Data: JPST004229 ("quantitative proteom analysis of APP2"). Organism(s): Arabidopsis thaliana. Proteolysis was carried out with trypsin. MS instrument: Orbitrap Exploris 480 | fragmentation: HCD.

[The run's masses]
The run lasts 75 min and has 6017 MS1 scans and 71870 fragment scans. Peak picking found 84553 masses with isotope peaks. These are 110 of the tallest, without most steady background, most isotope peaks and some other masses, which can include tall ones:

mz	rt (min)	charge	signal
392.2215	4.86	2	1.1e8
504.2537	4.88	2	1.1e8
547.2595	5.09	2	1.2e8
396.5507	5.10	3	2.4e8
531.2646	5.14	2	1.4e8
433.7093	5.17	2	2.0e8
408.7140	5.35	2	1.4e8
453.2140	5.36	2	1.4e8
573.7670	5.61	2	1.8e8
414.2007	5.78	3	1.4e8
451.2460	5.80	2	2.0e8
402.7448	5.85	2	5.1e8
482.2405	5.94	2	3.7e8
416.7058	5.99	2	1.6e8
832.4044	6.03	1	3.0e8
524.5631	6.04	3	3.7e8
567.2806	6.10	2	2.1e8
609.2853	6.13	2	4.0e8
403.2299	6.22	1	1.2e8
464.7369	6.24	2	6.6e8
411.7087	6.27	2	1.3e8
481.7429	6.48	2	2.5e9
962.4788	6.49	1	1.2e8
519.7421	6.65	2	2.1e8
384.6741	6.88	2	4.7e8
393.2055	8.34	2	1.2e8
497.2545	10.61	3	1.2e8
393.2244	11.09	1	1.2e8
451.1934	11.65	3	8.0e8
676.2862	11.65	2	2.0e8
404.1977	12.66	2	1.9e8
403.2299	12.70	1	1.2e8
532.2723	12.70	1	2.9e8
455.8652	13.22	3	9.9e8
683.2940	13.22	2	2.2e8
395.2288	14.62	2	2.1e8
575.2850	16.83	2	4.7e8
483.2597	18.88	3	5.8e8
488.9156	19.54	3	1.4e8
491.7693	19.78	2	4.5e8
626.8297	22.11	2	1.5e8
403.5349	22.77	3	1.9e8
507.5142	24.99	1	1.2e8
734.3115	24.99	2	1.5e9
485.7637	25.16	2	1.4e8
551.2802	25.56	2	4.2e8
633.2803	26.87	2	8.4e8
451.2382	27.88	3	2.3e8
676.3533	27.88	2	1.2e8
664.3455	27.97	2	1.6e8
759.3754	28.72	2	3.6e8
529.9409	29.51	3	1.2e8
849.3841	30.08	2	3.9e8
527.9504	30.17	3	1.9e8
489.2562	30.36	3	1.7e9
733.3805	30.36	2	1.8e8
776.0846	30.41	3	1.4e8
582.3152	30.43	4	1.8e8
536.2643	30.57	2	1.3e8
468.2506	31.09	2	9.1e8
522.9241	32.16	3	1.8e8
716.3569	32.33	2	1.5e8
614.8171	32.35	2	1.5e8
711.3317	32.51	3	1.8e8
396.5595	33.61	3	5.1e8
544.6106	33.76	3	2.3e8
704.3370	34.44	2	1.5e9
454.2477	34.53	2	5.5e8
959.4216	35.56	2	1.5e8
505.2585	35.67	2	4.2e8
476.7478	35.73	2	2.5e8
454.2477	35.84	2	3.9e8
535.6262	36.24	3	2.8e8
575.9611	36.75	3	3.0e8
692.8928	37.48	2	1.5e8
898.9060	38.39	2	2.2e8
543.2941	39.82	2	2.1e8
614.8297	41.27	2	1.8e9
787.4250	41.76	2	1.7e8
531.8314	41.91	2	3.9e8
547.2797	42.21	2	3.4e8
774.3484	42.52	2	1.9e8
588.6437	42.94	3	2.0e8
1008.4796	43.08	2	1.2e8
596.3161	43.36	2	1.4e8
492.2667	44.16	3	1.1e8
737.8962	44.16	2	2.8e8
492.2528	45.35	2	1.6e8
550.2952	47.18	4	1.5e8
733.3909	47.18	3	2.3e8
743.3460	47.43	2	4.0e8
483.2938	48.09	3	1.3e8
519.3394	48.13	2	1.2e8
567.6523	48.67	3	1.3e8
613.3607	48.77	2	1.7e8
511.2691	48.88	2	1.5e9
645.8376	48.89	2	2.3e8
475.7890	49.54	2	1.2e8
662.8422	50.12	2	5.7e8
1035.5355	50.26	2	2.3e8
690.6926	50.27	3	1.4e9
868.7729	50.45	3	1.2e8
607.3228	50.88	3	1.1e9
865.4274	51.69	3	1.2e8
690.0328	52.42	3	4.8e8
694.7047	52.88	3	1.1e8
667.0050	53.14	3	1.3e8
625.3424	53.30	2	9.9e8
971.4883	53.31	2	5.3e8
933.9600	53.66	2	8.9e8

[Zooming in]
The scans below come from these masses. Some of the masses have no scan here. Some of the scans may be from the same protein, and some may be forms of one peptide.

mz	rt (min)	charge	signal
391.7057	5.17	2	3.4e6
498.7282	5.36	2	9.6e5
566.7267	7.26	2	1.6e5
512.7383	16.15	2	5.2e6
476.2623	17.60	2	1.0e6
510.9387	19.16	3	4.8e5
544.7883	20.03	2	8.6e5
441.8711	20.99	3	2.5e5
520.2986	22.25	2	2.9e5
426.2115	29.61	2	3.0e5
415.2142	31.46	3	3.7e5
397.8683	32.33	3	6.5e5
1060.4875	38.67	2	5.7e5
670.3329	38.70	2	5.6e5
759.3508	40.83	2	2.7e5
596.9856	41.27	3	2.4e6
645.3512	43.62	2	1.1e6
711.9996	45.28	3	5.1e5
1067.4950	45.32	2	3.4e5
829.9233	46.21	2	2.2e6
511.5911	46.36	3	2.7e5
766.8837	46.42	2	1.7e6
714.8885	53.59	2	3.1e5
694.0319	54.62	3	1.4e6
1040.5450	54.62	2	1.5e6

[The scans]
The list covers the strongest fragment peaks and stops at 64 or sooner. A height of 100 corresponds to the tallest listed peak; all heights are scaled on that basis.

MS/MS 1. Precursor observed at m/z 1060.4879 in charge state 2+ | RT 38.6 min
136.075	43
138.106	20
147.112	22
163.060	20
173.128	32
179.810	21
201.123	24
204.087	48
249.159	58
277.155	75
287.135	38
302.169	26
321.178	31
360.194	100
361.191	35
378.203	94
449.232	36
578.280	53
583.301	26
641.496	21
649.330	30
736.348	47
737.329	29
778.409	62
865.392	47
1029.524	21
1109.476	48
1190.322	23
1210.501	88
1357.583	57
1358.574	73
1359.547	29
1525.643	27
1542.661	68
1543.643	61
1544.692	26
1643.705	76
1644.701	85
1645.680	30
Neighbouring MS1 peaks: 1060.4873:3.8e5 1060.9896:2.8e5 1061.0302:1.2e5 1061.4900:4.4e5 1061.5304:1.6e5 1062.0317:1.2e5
Annotation: 147.112 -> y1 +K | 321.178 -> y3 +SS | 449.232 -> y4 +Q | 578.280 -> y5 +E | 736.348 -> y7 +SA | 865.392 -> y8 +E | 1210.501 -> y11 +TDE | 1357.583 -> y12 +F | 1542.661 -> y14 +GQ | 1643.705 -> y15 +T | 277.155 -> b2 +LY | 378.203 -> b3 +T | 360.194 -> b3-H2O | 249.159 -> a2 | 173.128 -> int TV-CO | 201.123 -> int TV | 287.135 -> int TGQ | 302.169 -> int TVT | 136.075 -> Y immonium | 1644.701 -> y15 isotope
Possible identities:
1. LYTVTGQFTDEESAEQSSK (confident)
From: PsbP domain-containing protein 3, chloroplastic (PPD3, Q9S720)

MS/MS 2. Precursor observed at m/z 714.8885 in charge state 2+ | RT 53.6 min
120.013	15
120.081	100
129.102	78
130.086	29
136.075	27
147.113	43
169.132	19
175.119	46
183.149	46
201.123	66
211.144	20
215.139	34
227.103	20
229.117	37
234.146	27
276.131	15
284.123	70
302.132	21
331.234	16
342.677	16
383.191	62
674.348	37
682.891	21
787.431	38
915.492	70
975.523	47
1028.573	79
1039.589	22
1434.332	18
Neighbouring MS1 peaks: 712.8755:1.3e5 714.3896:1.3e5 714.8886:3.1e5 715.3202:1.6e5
Annotation: none
Possible identities: none found

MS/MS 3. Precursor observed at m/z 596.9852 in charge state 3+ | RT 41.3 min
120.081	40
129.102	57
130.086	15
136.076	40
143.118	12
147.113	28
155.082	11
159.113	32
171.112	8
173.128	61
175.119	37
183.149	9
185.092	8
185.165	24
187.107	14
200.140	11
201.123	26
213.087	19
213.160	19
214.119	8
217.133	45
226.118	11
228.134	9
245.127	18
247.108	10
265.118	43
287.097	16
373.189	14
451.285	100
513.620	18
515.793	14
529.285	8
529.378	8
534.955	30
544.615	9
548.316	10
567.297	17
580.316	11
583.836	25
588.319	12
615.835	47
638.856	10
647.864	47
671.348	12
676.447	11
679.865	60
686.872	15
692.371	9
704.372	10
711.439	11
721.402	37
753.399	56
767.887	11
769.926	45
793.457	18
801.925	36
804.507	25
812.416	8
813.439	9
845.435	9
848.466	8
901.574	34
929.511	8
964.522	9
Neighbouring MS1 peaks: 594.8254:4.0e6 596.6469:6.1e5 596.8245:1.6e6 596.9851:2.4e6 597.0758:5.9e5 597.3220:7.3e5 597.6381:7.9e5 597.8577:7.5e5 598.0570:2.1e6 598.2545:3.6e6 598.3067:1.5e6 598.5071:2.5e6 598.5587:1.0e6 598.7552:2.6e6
Annotation: 175.119 -> y1 +R | 704.372 -> y6 | 515.793 -> y9++ +GLR | 580.316 -> y10++ +E | 615.835 -> y11++ +A | 679.865 -> y12++ +Q | 753.399 -> y13++ +F | 801.925 -> y14++ +P | 534.955 -> y14+++ | 845.435 -> y15++ +S | 187.107 -> b2 +VS | 245.127 -> y2-NH3 | 548.316 -> y10-CH4SO++ | 583.836 -> y11-CH4SO++ | 647.864 -> y12-CH4SO++ | 671.348 -> y12-NH3++ | 721.402 -> y13-CH4SO++ | 769.926 -> y14-CH4SO++ | 813.439 -> y15-CH4SO++ | 159.113 -> a2 | 373.189 -> int PFQ | 120.081 -> F immonium
Possible identities:
1. VSPFQAEGLRPVM[Oxidation]VSR (confident)
From: Translocase of chloroplast 33, chloroplastic (TOC33, O23680)

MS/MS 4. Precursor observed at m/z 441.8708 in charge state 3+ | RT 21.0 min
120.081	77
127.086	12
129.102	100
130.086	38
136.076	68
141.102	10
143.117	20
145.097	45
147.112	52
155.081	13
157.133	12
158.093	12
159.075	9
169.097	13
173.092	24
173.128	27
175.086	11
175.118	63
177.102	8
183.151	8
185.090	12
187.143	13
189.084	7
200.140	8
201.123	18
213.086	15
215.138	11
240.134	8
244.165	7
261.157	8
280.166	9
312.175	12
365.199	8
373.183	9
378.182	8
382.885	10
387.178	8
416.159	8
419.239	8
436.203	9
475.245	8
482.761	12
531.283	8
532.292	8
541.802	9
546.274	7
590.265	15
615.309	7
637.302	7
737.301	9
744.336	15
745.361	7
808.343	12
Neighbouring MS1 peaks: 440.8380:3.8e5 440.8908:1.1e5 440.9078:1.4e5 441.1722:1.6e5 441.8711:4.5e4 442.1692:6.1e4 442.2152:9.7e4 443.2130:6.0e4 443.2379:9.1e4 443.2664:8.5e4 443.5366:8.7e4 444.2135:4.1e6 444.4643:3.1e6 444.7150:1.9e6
Annotation: 175.118 -> y1 +R | 312.175 -> y2 +H | 475.245 -> y3 +Y | 590.265 -> y4 +D | 737.301 -> y5 +M[Oxidation] | 808.343 -> y6 +A | 173.092 -> b2 +TA | 158.093 -> y1-NH3 | 744.336 -> y6-CH4SO | 155.081 -> b2-H2O | 145.097 -> a2 | 136.076 -> Y immonium
Possible identities:
1. TAETLAM[Oxidation]DYHR (confident)
From: UDP-glucuronic acid decarboxylase 1 (UXS1, Q8VZC0)

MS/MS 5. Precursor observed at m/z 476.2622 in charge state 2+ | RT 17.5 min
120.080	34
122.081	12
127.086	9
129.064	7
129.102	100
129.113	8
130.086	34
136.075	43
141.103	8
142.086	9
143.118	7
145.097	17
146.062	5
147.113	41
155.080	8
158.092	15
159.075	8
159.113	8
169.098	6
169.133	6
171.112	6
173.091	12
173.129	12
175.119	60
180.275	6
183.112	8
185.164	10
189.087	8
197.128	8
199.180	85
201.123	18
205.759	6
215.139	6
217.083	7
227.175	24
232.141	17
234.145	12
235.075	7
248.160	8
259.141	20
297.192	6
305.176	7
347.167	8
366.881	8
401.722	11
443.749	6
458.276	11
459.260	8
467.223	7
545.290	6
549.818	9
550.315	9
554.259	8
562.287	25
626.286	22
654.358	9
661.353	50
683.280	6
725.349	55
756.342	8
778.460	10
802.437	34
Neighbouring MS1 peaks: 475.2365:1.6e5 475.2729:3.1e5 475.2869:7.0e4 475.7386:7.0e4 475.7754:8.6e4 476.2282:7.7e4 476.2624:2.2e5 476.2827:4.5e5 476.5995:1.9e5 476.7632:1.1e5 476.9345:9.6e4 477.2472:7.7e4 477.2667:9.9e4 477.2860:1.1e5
Annotation: 147.113 -> y1 +K | 234.145 -> y2 +S | 626.286 -> y6 | 725.349 -> y7 +V | 227.175 -> b2 +LI | 129.102 -> y1-H2O | 130.086 -> y1-NH3 | 661.353 -> y7-CH4SO | 199.180 -> a2
Possible identities:
1. LIVSM[Oxidation]SASK (confident)
From: Cytochrome b-c1 complex subunit Rieske-1, mitochondrial (UCR1-1, Q94JS0) (or a close relative)

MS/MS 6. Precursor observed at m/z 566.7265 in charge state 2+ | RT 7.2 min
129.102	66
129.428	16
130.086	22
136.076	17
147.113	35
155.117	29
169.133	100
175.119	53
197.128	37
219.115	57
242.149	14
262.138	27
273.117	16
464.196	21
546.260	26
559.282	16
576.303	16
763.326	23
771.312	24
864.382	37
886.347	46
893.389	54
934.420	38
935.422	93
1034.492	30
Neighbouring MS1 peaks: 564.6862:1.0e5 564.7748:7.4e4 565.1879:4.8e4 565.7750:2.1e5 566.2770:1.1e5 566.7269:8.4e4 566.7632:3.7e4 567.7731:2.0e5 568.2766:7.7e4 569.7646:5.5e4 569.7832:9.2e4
Annotation: 147.113 -> y1 +K | 262.138 -> y2 +D | 464.196 -> y4 +SD | 771.312 -> y7 +GSY | 886.347 -> y8 +D | 129.102 -> y1-H2O | 130.086 -> y1-NH3 | 219.115 -> a2 | 136.076 -> Y immonium
Possible identities:
1. M[Oxidation]VDGSYSDDK (confident)
From: Translocase of chloroplast 33, chloroplastic (TOC33, O23680)

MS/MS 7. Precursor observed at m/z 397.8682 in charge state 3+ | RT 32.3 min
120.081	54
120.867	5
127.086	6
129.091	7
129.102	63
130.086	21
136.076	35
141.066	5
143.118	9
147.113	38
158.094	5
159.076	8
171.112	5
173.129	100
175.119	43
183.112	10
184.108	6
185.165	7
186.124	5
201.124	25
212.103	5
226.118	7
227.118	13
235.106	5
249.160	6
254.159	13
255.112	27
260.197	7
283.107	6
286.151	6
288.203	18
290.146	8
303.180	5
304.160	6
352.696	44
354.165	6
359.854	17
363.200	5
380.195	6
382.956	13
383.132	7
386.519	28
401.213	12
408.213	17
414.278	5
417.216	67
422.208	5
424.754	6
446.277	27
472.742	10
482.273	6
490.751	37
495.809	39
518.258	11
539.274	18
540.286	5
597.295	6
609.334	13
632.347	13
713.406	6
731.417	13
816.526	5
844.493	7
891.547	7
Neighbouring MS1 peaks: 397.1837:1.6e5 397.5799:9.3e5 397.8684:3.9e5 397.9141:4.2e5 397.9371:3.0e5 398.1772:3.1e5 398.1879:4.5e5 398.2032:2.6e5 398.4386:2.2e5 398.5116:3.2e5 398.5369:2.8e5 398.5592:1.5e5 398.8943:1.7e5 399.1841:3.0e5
Annotation: 175.119 -> y1 +R | 304.160 -> y2 +E | 401.213 -> y3 +P | 352.696 -> y5++ +FR | 417.216 -> y6++ +E | 490.751 -> y7++ +F | 539.274 -> y8++ +P | 359.854 -> y8+++ | 212.103 -> b2 +NP | 158.094 -> y1-NH3 | 286.151 -> y2-H2O | 540.286 -> y4-NH3 | 408.213 -> y6-H2O++ | 184.108 -> a2 | 120.081 -> F immonium
Possible identities:
1. NPFEFRPER (confident)
From: Cytochrome P450 98A3 (CYP98A3, O22203)

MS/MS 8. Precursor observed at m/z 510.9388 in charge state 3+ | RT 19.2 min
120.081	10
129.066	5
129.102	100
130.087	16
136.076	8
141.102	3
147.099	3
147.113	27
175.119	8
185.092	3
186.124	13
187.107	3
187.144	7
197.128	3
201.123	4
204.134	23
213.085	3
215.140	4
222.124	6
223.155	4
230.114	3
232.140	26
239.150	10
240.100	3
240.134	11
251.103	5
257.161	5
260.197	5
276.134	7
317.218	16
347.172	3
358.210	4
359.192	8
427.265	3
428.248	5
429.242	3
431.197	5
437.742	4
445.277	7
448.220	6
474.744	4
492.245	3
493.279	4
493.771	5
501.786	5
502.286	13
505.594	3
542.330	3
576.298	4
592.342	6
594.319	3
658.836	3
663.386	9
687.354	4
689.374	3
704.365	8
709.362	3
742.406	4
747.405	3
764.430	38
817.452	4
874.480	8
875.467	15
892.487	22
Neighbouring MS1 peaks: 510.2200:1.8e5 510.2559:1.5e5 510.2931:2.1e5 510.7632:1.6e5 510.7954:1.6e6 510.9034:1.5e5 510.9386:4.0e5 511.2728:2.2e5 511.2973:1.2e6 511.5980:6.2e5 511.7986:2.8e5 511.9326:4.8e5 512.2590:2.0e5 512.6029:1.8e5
Annotation: 147.113 -> y1 +K | 260.197 -> y2 +I | 317.218 -> y3 +G | 445.277 -> y4 +Q | 542.330 -> y5 +P | 742.406 -> y7 +AE | 594.319 -> y11++ | 658.836 -> y12++ +E | 709.362 -> y13++ +T | 215.140 -> b2 +LT | 129.102 -> y1-H2O | 130.087 -> y1-NH3 | 427.265 -> y4-H2O | 428.248 -> y4-NH3 | 197.128 -> b2-H2O | 187.144 -> a2
Possible identities:
1. LTETDTKAEPQGIK (confident)
From: Ras-related protein RABE1d (RABE1D, Q9LZD4)

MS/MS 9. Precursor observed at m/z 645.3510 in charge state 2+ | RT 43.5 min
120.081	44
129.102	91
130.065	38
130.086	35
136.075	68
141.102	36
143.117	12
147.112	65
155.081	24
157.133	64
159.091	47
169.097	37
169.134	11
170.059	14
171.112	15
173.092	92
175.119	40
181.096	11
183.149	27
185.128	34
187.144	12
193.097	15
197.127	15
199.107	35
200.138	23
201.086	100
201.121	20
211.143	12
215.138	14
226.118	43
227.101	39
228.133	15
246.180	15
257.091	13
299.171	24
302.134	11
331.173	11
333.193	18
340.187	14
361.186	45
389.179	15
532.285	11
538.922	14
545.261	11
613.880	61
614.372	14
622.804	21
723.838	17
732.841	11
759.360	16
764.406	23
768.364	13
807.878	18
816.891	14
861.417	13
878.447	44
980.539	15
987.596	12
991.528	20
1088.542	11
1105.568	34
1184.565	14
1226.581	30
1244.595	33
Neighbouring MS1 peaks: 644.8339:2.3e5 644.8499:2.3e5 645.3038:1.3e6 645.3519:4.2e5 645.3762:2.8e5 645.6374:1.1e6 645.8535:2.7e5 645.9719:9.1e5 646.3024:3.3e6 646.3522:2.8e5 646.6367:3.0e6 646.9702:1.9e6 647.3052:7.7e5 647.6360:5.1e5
Annotation: 175.119 -> y1 +R | 764.406 -> y6 | 878.447 -> y7 +N | 991.528 -> y8 +L | 1105.568 -> y9 +N | 185.128 -> b2 +AI | 299.171 -> b3 +N | 532.285 -> y4-NH3 | 861.417 -> y7-NH3 | 1088.542 -> y9-NH3 | 157.133 -> a2 | 120.081 -> F immonium
Possible identities:
1. AINLNTNNFIR (confident)
From: Protein TIC 55, chloroplastic (TIC55, Q9SK50)

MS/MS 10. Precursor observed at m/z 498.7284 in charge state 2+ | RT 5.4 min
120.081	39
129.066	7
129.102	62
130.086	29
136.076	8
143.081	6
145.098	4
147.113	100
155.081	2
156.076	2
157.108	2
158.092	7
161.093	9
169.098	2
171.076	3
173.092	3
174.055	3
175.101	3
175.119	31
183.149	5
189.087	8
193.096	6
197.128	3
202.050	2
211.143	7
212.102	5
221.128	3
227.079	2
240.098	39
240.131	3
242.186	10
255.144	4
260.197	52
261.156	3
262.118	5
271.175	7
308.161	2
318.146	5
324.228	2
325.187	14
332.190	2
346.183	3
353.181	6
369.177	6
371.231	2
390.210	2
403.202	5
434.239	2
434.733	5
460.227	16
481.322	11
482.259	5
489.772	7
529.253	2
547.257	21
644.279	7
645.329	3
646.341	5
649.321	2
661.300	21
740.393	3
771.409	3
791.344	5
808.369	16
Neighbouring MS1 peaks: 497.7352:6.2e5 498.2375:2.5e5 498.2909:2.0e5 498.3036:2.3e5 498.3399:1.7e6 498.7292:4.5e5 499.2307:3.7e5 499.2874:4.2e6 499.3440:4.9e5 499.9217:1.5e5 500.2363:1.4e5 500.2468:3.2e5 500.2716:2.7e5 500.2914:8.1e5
Annotation: 175.119 -> y1 +R | 346.183 -> y4 +GGG | 403.202 -> y5 +G | 460.227 -> y6 +G | 547.257 -> y7 +S | 661.300 -> y8 +N | 808.369 -> y9 +F | 189.087 -> b2 +ST | 157.108 -> y1-H2O | 158.092 -> y1-NH3 | 644.279 -> y8-NH3 | 791.344 -> y9-NH3 | 171.076 -> b2-H2O | 318.146 -> b3-H2O | 161.093 -> a2 | 308.161 -> a3 | 120.081 -> F immonium
Possible identities:
1. STFNSGGGGGR (confident)
From: UDP-glucuronic acid decarboxylase 1 (UXS1, Q8VZC0)

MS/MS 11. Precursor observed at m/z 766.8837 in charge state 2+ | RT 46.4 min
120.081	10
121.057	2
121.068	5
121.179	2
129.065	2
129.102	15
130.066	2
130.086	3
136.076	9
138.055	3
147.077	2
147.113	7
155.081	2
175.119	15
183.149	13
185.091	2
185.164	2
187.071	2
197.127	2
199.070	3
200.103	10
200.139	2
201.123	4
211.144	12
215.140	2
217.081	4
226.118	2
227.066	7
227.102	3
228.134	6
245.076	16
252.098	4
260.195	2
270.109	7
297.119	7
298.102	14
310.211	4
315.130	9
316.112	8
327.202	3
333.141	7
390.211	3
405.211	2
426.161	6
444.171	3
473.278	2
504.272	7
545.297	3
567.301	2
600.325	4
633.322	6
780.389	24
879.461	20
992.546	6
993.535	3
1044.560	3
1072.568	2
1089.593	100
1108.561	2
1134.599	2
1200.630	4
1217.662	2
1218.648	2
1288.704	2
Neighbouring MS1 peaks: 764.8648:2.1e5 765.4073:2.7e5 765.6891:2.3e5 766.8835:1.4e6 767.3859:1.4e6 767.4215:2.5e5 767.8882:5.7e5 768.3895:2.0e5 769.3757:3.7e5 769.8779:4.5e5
Annotation: 175.119 -> y1 +R | 405.211 -> y3 +TE | 504.272 -> y4 +V | 633.322 -> y5 +E | 780.389 -> y6 +F | 879.461 -> y7 +V | 992.546 -> y8 +L | 1089.593 -> y9 +P | 545.297 -> y9++ | 1217.662 -> y10 +Q | 1288.704 -> y11 +A | 245.076 -> b2 +ED | 316.112 -> b3 +A | 444.171 -> b4 +Q | 1072.568 -> y9-NH3 | 1200.630 -> y10-NH3 | 600.325 -> y10-H2O++ | 227.066 -> b2-H2O | 298.102 -> b3-H2O | 426.161 -> b4-H2O | 217.081 -> a2 | 183.149 -> int PL-CO | 187.071 -> int DA | 200.103 -> int AQ | 201.123 -> int VT | 211.144 -> int PL | 226.118 -> int QP | 310.211 -> int PLV | 315.130 -> int DAQ | 120.081 -> F immonium
Possible identities:
1. EDAQPLVFEVTER (confident)
From: Protein TIC 55, chloroplastic (TIC55, Q9SK50)

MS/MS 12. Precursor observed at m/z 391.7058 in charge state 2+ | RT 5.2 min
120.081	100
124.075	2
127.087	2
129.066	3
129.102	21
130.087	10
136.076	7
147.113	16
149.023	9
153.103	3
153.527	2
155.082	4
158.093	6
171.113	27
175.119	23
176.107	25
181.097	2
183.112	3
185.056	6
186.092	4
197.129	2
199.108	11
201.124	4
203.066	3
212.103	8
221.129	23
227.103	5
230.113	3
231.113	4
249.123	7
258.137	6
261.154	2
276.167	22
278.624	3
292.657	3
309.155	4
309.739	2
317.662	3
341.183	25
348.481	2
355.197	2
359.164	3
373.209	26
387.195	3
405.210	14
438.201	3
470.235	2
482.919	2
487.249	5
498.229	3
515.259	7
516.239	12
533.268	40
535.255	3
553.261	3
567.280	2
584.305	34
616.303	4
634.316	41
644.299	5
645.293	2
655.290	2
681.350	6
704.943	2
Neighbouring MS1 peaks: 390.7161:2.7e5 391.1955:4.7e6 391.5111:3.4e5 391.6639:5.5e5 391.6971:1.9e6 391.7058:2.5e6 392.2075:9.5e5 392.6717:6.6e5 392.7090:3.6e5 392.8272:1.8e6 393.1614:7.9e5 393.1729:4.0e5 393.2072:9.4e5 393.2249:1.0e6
Annotation: 147.113 -> y1 +K | 373.209 -> y3 +PE | 487.249 -> y4 +N | 584.305 -> y5 +P | 292.657 -> y5++ | 681.350 -> y6 +P | 341.183 -> y6++ | 199.108 -> b2 +TP | 129.102 -> y1-H2O | 130.087 -> y1-NH3 | 355.197 -> y3-H2O | 567.280 -> y5-NH3 | 181.097 -> b2-H2O | 171.113 -> a2 | 309.155 -> int PPN | 438.201 -> int PNPE | 535.255 -> int PPNPE
Possible identities:
1. TPPNPEK (confident)
From: Protein TIC 55, chloroplastic (TIC55, Q9SK50)

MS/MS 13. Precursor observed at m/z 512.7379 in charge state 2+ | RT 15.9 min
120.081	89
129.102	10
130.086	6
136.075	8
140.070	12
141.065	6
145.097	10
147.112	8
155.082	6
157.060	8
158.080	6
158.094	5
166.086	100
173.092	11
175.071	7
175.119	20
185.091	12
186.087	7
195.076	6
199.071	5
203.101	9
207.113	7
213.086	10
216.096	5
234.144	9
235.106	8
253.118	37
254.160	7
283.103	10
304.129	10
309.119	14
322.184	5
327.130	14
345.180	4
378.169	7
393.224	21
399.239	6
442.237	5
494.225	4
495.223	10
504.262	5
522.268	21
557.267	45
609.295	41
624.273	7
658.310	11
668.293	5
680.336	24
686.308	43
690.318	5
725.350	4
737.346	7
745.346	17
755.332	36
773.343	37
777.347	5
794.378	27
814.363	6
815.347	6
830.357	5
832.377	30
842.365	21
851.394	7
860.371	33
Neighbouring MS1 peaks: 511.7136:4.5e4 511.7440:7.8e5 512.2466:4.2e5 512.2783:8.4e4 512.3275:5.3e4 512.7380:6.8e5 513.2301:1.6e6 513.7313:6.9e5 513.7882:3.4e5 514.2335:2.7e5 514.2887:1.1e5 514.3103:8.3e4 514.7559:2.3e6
Annotation: 175.119 -> y1 +R | 322.184 -> y2 +F | 393.224 -> y3 +A | 522.268 -> y4 +E | 609.295 -> y5 +S | 680.336 -> y6 +A | 794.378 -> y7 +N | 158.094 -> y1-NH3 | 777.347 -> y7-NH3 | 213.086 -> b2-H2O | 327.130 -> b3-H2O | 203.101 -> a2 | 120.081 -> F immonium
Possible identities:
1. ETNASEAFR (confident)
From: PsbP domain-containing protein 3, chloroplastic (PPD3, Q9S720)

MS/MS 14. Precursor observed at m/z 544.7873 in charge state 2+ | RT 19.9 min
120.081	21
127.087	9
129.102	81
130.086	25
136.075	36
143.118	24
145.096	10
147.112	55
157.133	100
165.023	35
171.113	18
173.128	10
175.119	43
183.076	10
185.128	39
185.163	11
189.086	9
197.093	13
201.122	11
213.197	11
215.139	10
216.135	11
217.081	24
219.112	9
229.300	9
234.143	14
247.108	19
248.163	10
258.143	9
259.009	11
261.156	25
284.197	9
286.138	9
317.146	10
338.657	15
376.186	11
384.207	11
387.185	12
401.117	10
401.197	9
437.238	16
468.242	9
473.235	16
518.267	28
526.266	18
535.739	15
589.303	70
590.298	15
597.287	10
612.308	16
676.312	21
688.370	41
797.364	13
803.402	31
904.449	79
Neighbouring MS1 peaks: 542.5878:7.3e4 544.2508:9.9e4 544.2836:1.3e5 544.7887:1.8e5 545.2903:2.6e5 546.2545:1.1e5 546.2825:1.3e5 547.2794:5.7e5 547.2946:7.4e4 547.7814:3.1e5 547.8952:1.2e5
Annotation: 175.119 -> y1 +R | 518.267 -> y4 +TNQ | 589.303 -> y5 +A | 688.370 -> y6 +V | 803.402 -> y7 +D | 904.449 -> y8 +T | 185.128 -> b2 +AI | 401.197 -> b4 +TD | 157.133 -> a2 | 286.138 -> int DVA | 387.185 -> int TDVA
Possible identities:
1. AITDVATNQR (confident)
From: Translocase of chloroplast 33, chloroplastic (TOC33, O23680)

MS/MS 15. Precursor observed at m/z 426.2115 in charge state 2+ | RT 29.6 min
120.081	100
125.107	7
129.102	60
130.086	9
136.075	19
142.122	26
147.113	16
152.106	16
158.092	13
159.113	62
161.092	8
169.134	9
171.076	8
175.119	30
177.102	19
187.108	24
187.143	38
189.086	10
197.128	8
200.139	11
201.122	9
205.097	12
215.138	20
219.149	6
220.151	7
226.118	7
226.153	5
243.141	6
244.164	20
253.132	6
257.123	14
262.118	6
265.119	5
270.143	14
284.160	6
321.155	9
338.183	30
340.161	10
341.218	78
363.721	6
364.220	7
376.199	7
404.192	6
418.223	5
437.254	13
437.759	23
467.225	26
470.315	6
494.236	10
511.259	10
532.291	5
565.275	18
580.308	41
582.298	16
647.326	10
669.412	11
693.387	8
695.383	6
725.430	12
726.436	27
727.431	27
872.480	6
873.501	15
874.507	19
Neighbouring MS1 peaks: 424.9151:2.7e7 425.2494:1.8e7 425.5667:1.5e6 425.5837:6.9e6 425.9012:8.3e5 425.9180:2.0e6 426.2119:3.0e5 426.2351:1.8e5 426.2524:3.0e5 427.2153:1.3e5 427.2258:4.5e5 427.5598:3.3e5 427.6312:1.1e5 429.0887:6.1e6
Annotation: 175.119 -> y1 +R | 418.223 -> y3 +WG | 647.326 -> y6 +AGT | 205.097 -> b2 +GF | 158.092 -> y1-NH3 | 177.102 -> a2 | 120.081 -> F immonium
Possible identities:
1. GFAGTWGR (likely)
From: Protein TIC 55, chloroplastic (TIC55, Q9SK50), if the peptide is right

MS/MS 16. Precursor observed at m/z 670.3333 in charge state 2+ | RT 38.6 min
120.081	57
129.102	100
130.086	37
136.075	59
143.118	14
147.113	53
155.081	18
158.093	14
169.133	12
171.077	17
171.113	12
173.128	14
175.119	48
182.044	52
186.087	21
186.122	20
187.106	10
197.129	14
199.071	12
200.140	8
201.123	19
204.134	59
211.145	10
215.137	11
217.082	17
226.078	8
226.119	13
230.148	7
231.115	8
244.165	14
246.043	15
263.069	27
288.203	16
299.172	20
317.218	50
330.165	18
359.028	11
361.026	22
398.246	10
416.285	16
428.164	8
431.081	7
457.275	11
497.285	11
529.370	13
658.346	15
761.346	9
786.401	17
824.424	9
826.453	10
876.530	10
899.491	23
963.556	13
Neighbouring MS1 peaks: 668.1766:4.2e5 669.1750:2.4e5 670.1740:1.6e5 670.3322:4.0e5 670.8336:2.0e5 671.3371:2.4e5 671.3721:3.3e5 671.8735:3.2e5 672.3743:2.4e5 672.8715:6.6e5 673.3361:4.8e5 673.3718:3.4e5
Annotation: 147.113 -> y1 +K | 204.134 -> y2 +G | 317.218 -> y3 +L | 416.285 -> y4 +V | 529.370 -> y5 +L | 876.530 -> y8 +M[Oxidation]TV | 963.556 -> y9 +S | 263.069 -> b2 +DM[Oxidation] | 129.102 -> y1-H2O | 130.086 -> y1-NH3 | 186.122 -> y2-H2O | 187.106 -> y2-NH3 | 199.071 -> b2-CH4SO
Possible identities:
1. DM[Oxidation]NSM[Oxidation]TVLVLGK (confident)
From: Translocase of chloroplast 33, chloroplastic (TOC33, O23680)

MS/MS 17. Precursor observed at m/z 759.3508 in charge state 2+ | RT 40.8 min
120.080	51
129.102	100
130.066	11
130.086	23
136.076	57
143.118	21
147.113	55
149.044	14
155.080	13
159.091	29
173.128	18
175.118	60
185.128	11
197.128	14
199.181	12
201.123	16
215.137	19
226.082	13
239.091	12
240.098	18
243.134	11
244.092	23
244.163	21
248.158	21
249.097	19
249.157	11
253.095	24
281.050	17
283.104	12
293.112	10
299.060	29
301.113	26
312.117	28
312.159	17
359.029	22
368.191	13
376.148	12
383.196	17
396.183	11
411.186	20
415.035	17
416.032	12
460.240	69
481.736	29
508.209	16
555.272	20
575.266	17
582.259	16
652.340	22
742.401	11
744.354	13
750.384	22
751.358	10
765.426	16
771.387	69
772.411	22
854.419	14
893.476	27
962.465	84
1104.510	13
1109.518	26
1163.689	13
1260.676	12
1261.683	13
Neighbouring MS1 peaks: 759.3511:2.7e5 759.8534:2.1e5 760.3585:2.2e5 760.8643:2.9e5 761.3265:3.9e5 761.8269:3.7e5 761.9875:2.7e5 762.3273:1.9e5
Annotation: 147.113 -> y1 +K | 248.158 -> y2 +T | 460.240 -> y4 +PD | 575.266 -> y5 +D | 771.387 -> y7 +PV | 1104.510 -> y9 +WM[Oxidation] | 244.092 -> b2 +EN | 301.113 -> b3 +G | 129.102 -> y1-H2O | 130.086 -> y1-NH3 | 854.419 -> y8-CH4SO | 226.082 -> b2-H2O | 283.104 -> b3-H2O | 396.183 -> b4-H2O | 159.091 -> W immonium
Possible identities:
1. ENGLWM[Oxidation]PVDPDTK (confident)
From: Eukaryotic translation initiation factor 3 subunit B (TIF3B1, Q9C5Z1)

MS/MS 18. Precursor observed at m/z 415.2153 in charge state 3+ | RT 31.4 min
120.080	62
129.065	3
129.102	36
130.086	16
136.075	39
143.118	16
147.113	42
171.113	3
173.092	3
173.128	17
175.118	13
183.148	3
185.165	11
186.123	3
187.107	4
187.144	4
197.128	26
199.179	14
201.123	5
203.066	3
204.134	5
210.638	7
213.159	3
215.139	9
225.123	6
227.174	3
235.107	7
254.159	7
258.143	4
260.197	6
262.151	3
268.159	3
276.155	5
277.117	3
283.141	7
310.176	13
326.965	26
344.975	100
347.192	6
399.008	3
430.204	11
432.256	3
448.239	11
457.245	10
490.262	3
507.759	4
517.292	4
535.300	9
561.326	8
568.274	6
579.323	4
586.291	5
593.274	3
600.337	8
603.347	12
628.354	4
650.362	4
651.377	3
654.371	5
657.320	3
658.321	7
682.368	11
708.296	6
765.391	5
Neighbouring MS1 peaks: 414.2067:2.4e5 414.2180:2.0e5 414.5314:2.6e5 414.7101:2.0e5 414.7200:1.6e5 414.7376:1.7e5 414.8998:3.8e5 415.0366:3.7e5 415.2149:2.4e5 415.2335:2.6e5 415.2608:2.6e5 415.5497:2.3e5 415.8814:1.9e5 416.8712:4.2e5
Annotation: 147.113 -> y1 +K | 260.197 -> y2 +I | 187.144 -> y3++ +L | 651.377 -> y5 +DY | 430.204 -> b4 | 593.274 -> b5 +Y | 708.296 -> b6 +D | 129.102 -> y1-H2O | 130.086 -> y1-NH3 | 136.075 -> Y immonium
Possible identities:
1. ARSDYDYLIK (confident)
From: Ras-related protein RABE1d (RABE1D, Q9LZD4) (or a close relative)

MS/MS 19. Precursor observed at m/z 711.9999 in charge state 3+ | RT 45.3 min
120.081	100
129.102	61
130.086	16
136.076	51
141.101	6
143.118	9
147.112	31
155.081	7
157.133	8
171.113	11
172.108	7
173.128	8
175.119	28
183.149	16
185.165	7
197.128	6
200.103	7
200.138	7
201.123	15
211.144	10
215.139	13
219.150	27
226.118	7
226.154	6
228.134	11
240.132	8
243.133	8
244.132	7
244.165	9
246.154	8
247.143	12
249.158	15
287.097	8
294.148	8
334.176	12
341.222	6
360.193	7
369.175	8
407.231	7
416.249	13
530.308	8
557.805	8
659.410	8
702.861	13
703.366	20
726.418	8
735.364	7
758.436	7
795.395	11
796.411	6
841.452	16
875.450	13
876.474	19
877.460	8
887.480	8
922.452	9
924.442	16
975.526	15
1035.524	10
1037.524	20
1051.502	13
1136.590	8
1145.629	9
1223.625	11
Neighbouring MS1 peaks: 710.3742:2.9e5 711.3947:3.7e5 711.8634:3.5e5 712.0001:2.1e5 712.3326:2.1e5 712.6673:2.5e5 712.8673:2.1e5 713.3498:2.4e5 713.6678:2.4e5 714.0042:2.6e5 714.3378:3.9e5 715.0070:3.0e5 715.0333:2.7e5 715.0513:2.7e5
Annotation: 147.112 -> y1 +K | 294.148 -> y2 +M[Oxidation] | 407.231 -> y3 +L | 1051.502 -> y9 | 247.143 -> b2 +VF | 129.102 -> y1-H2O | 130.086 -> y1-NH3 | 219.150 -> a2 | 360.193 -> int VLM[Oxidation] | 120.081 -> F immonium
Possible identities:
1. VFEQDM[Oxidation]GFLSSQNEVLM[Oxidation]K (probable)
From: Protein TIC 55, chloroplastic (TIC55, Q9SK50)
Another precursor seems to contribute: RPYIPVDKYLEAGTLPTAK/3 at m/z 711.40, with 416.249 -> y4 | 530.308 -> b4 | 758.436 -> y8 | 841.452 -> b7 | 887.480 -> y9

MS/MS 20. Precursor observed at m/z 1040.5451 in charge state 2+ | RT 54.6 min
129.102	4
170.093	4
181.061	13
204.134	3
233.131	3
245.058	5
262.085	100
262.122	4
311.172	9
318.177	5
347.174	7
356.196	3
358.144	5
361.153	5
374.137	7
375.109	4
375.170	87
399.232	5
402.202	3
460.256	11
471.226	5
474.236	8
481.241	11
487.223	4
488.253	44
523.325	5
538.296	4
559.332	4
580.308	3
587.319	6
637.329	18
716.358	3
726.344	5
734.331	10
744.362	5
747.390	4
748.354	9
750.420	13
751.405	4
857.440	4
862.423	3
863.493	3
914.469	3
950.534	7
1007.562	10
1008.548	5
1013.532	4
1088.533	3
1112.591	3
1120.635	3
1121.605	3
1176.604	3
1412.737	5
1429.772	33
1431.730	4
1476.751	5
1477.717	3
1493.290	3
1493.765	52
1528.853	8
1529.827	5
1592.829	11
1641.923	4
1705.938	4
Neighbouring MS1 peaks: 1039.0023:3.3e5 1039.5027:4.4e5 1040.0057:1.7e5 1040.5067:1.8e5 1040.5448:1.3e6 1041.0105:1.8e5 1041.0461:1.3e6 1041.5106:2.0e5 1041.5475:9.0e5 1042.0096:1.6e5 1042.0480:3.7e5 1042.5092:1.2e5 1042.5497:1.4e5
Annotation: 204.134 -> y2 +GK | 318.177 -> y3 +N | 481.241 -> y4 +Y | 580.308 -> y5 +V | 637.329 -> y6 +G | 750.420 -> y7 +I | 863.493 -> y8 +I | 950.534 -> y9 +S | 1007.562 -> y10 +G | 1120.635 -> y11 +I | 1493.765 -> y14 +PEM[Oxidation] | 747.390 -> y14++ | 1592.829 -> y15 +V | 1705.938 -> y16 +I | 262.085 -> b2 +NM[Oxidation] | 375.170 -> b3 +I | 488.253 -> b4 +I | 587.319 -> b5 +V | 129.102 -> y1-H2O | 1429.772 -> y14-CH4SO | 1476.751 -> y14-NH3 | 1641.923 -> y16-CH4SO | 245.058 -> b2-NH3 | 311.172 -> b3-CH4SO | 358.144 -> b3-NH3 | 471.226 -> b4-NH3 | 523.325 -> b5-CH4SO | 347.174 -> a3 | 460.256 -> a4 | 1008.548 -> precursor-CH4SO++ | 374.137 -> int PEM[Oxidation] | 487.223 -> int PEM[Oxidation]I
Possible identities:
1. NM[Oxidation]IIVPEM[Oxidation]IGSIIGVYNGK (confident)
From: Small ribosomal subunit protein uS19x (RPS15D, Q9FY64) (or a close relative)

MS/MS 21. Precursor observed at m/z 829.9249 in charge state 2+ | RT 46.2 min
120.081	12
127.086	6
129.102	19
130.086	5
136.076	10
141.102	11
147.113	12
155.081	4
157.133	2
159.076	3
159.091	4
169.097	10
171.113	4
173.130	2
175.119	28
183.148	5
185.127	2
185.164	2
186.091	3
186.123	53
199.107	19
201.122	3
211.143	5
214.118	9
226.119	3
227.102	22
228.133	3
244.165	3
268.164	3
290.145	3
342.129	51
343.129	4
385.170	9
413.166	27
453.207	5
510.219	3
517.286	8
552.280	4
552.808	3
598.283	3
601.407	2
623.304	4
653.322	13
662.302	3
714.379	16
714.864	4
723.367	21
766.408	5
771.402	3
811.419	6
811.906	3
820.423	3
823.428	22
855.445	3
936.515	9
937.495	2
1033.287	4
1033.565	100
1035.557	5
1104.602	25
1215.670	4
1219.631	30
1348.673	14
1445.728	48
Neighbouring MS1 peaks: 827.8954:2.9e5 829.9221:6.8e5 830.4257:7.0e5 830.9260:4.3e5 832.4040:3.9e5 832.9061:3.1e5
Annotation: 175.119 -> y1 +R | 290.145 -> y2 +D | 453.207 -> y3 +Y | 552.280 -> y4 +V | 653.322 -> y5 +T | 766.408 -> y6 +L | 823.428 -> y7 +G | 936.515 -> y8 +L | 1033.565 -> y9 +P | 517.286 -> y9++ | 1104.602 -> y10 +A | 552.808 -> y10++ | 1219.631 -> y11 +D | 1348.673 -> y12 +E | 1445.728 -> y13 +P | 723.367 -> y13++ | 214.118 -> b2 +NV | 186.123 -> a2 | 141.102 -> int AP-CO | 169.097 -> int AP | 171.113 -> int LG | 173.130 -> int TV-CO | 183.148 -> int PL-CO | 199.107 -> int PE-CO | 201.122 -> int TV | 211.143 -> int PL | 227.102 -> int PE | 268.164 -> int PLG | 342.129 -> int PED | 413.166 -> int PEDA | 510.219 -> int PEDAP | 623.304 -> int PEDAPL | 136.076 -> Y immonium
Possible identities:
1. NVPEDAPLGLTVYDR (confident)
From: Protein TIC 55, chloroplastic (TIC55, Q9SK50)

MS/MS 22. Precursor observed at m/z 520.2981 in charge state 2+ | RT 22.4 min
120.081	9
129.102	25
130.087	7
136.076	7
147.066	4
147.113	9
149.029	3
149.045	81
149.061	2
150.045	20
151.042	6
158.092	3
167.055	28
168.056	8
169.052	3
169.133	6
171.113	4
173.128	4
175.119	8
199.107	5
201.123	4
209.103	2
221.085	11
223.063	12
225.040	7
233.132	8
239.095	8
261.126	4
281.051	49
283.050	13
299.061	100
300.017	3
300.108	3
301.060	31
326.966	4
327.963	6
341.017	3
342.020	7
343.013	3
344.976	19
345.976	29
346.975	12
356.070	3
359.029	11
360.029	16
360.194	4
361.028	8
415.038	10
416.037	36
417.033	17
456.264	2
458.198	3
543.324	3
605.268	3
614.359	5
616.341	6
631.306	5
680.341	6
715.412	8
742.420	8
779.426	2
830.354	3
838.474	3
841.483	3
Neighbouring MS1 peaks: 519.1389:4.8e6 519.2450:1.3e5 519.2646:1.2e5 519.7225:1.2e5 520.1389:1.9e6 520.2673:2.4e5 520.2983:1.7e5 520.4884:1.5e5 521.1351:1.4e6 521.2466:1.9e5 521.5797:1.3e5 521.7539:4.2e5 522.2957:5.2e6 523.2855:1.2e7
Annotation: 175.119 -> y1 +R | 543.324 -> y5 | 614.359 -> y6 +A | 742.420 -> y7 +Q | 841.483 -> y8 +V | 199.107 -> b2 +TP | 158.092 -> y1-NH3 | 171.113 -> a2
Possible identities:
1. TPVQAVATPR (probable)
From: Cytochrome P450 98A3 (CYP98A3, O22203)

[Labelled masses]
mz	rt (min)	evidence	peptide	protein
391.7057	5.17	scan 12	TPPNPEK	TIC55
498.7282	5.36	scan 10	STFNSGGGGGR	UXS1
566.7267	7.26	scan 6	M[Oxidation]VDGSYSDDK	TOC33
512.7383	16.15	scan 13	ETNASEAFR	PPD3
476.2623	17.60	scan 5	LIVSM[Oxidation]SASK	UCR1-1 (or a close relative)
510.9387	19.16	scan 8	LTETDTKAEPQGIK	RABE1D
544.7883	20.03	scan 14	AITDVATNQR	TOC33
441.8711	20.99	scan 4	TAETLAM[Oxidation]DYHR	UXS1
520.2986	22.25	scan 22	TPVQAVATPR	CYP98A3
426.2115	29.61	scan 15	GFAGTWGR (uncertain)	TIC55, if the peptide is right
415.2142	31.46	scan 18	ARSDYDYLIK	RABE1D (or a close relative)
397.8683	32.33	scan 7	NPFEFRPER	CYP98A3
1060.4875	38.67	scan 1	LYTVTGQFTDEESAEQSSK	PPD3
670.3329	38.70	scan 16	DM[Oxidation]NSM[Oxidation]TVLVLGK	TOC33
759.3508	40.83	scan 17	ENGLWM[Oxidation]PVDPDTK	TIF3B1
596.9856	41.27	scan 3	VSPFQAEGLRPVM[Oxidation]VSR	TOC33
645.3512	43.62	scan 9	AINLNTNNFIR	TIC55
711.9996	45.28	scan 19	VFEQDM[Oxidation]GFLSSQNEVLM[Oxidation]K	TIC55
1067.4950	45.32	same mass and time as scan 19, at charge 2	VFEQDM[Oxidation]GFLSSQNEVLM[Oxidation]K	TIC55
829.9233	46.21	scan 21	NVPEDAPLGLTVYDR	TIC55
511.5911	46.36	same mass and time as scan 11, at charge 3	EDAQPLVFEVTER	TIC55
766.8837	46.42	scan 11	EDAQPLVFEVTER	TIC55
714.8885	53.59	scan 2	unknown	-
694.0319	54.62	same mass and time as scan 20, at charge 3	NM[Oxidation]IIVPEM[Oxidation]IGSIIGVYNGK	RPS15D (or a close relative)
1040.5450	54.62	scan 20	NM[Oxidation]IIVPEM[Oxidation]IGSIIGVYNGK	RPS15D (or a close relative)

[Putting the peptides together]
- Scans 1 and 13: 2 peptides of PsbP domain-containing protein 3, chloroplastic (PPD3, Q9S720). These scans cover residues 81-89 and 218-236 of its 247 residues.
- Scans 3, 6, 14 and 16: 4 peptides of Translocase of chloroplast 33, chloroplastic (TOC33, O23680). These scans cover residues 33-44, 64-79, 236-245 and 254-263 of its 297 residues.
- Scans 4 and 10: 2 peptides of UDP-glucuronic acid decarboxylase 1 (UXS1, Q8VZC0). These scans cover residues 97-107 and 268-278 of its 435 residues.
- Scans 7 and 22: 2 peptides of Cytochrome P450 98A3 (CYP98A3, O22203). These scans cover residues 405-413 and 486-495 of its 508 residues.
- Scans 8 and 18: 2 peptides of Ras-related protein RABE1d (RABE1D, Q9LZD4). These scans cover residues 8-17 and 181-194 of its 216 residues. 1 of the peptides could also come from a close relative.
- Scans 9, 11, 12, 19 and 21: 5 peptides of Protein TIC 55, chloroplastic (TIC55, Q9SK50). These scans cover residues 96-110, 199-205, 257-269, 359-376 and 524-534 of its 539 residues. Scan 15 may belong here too.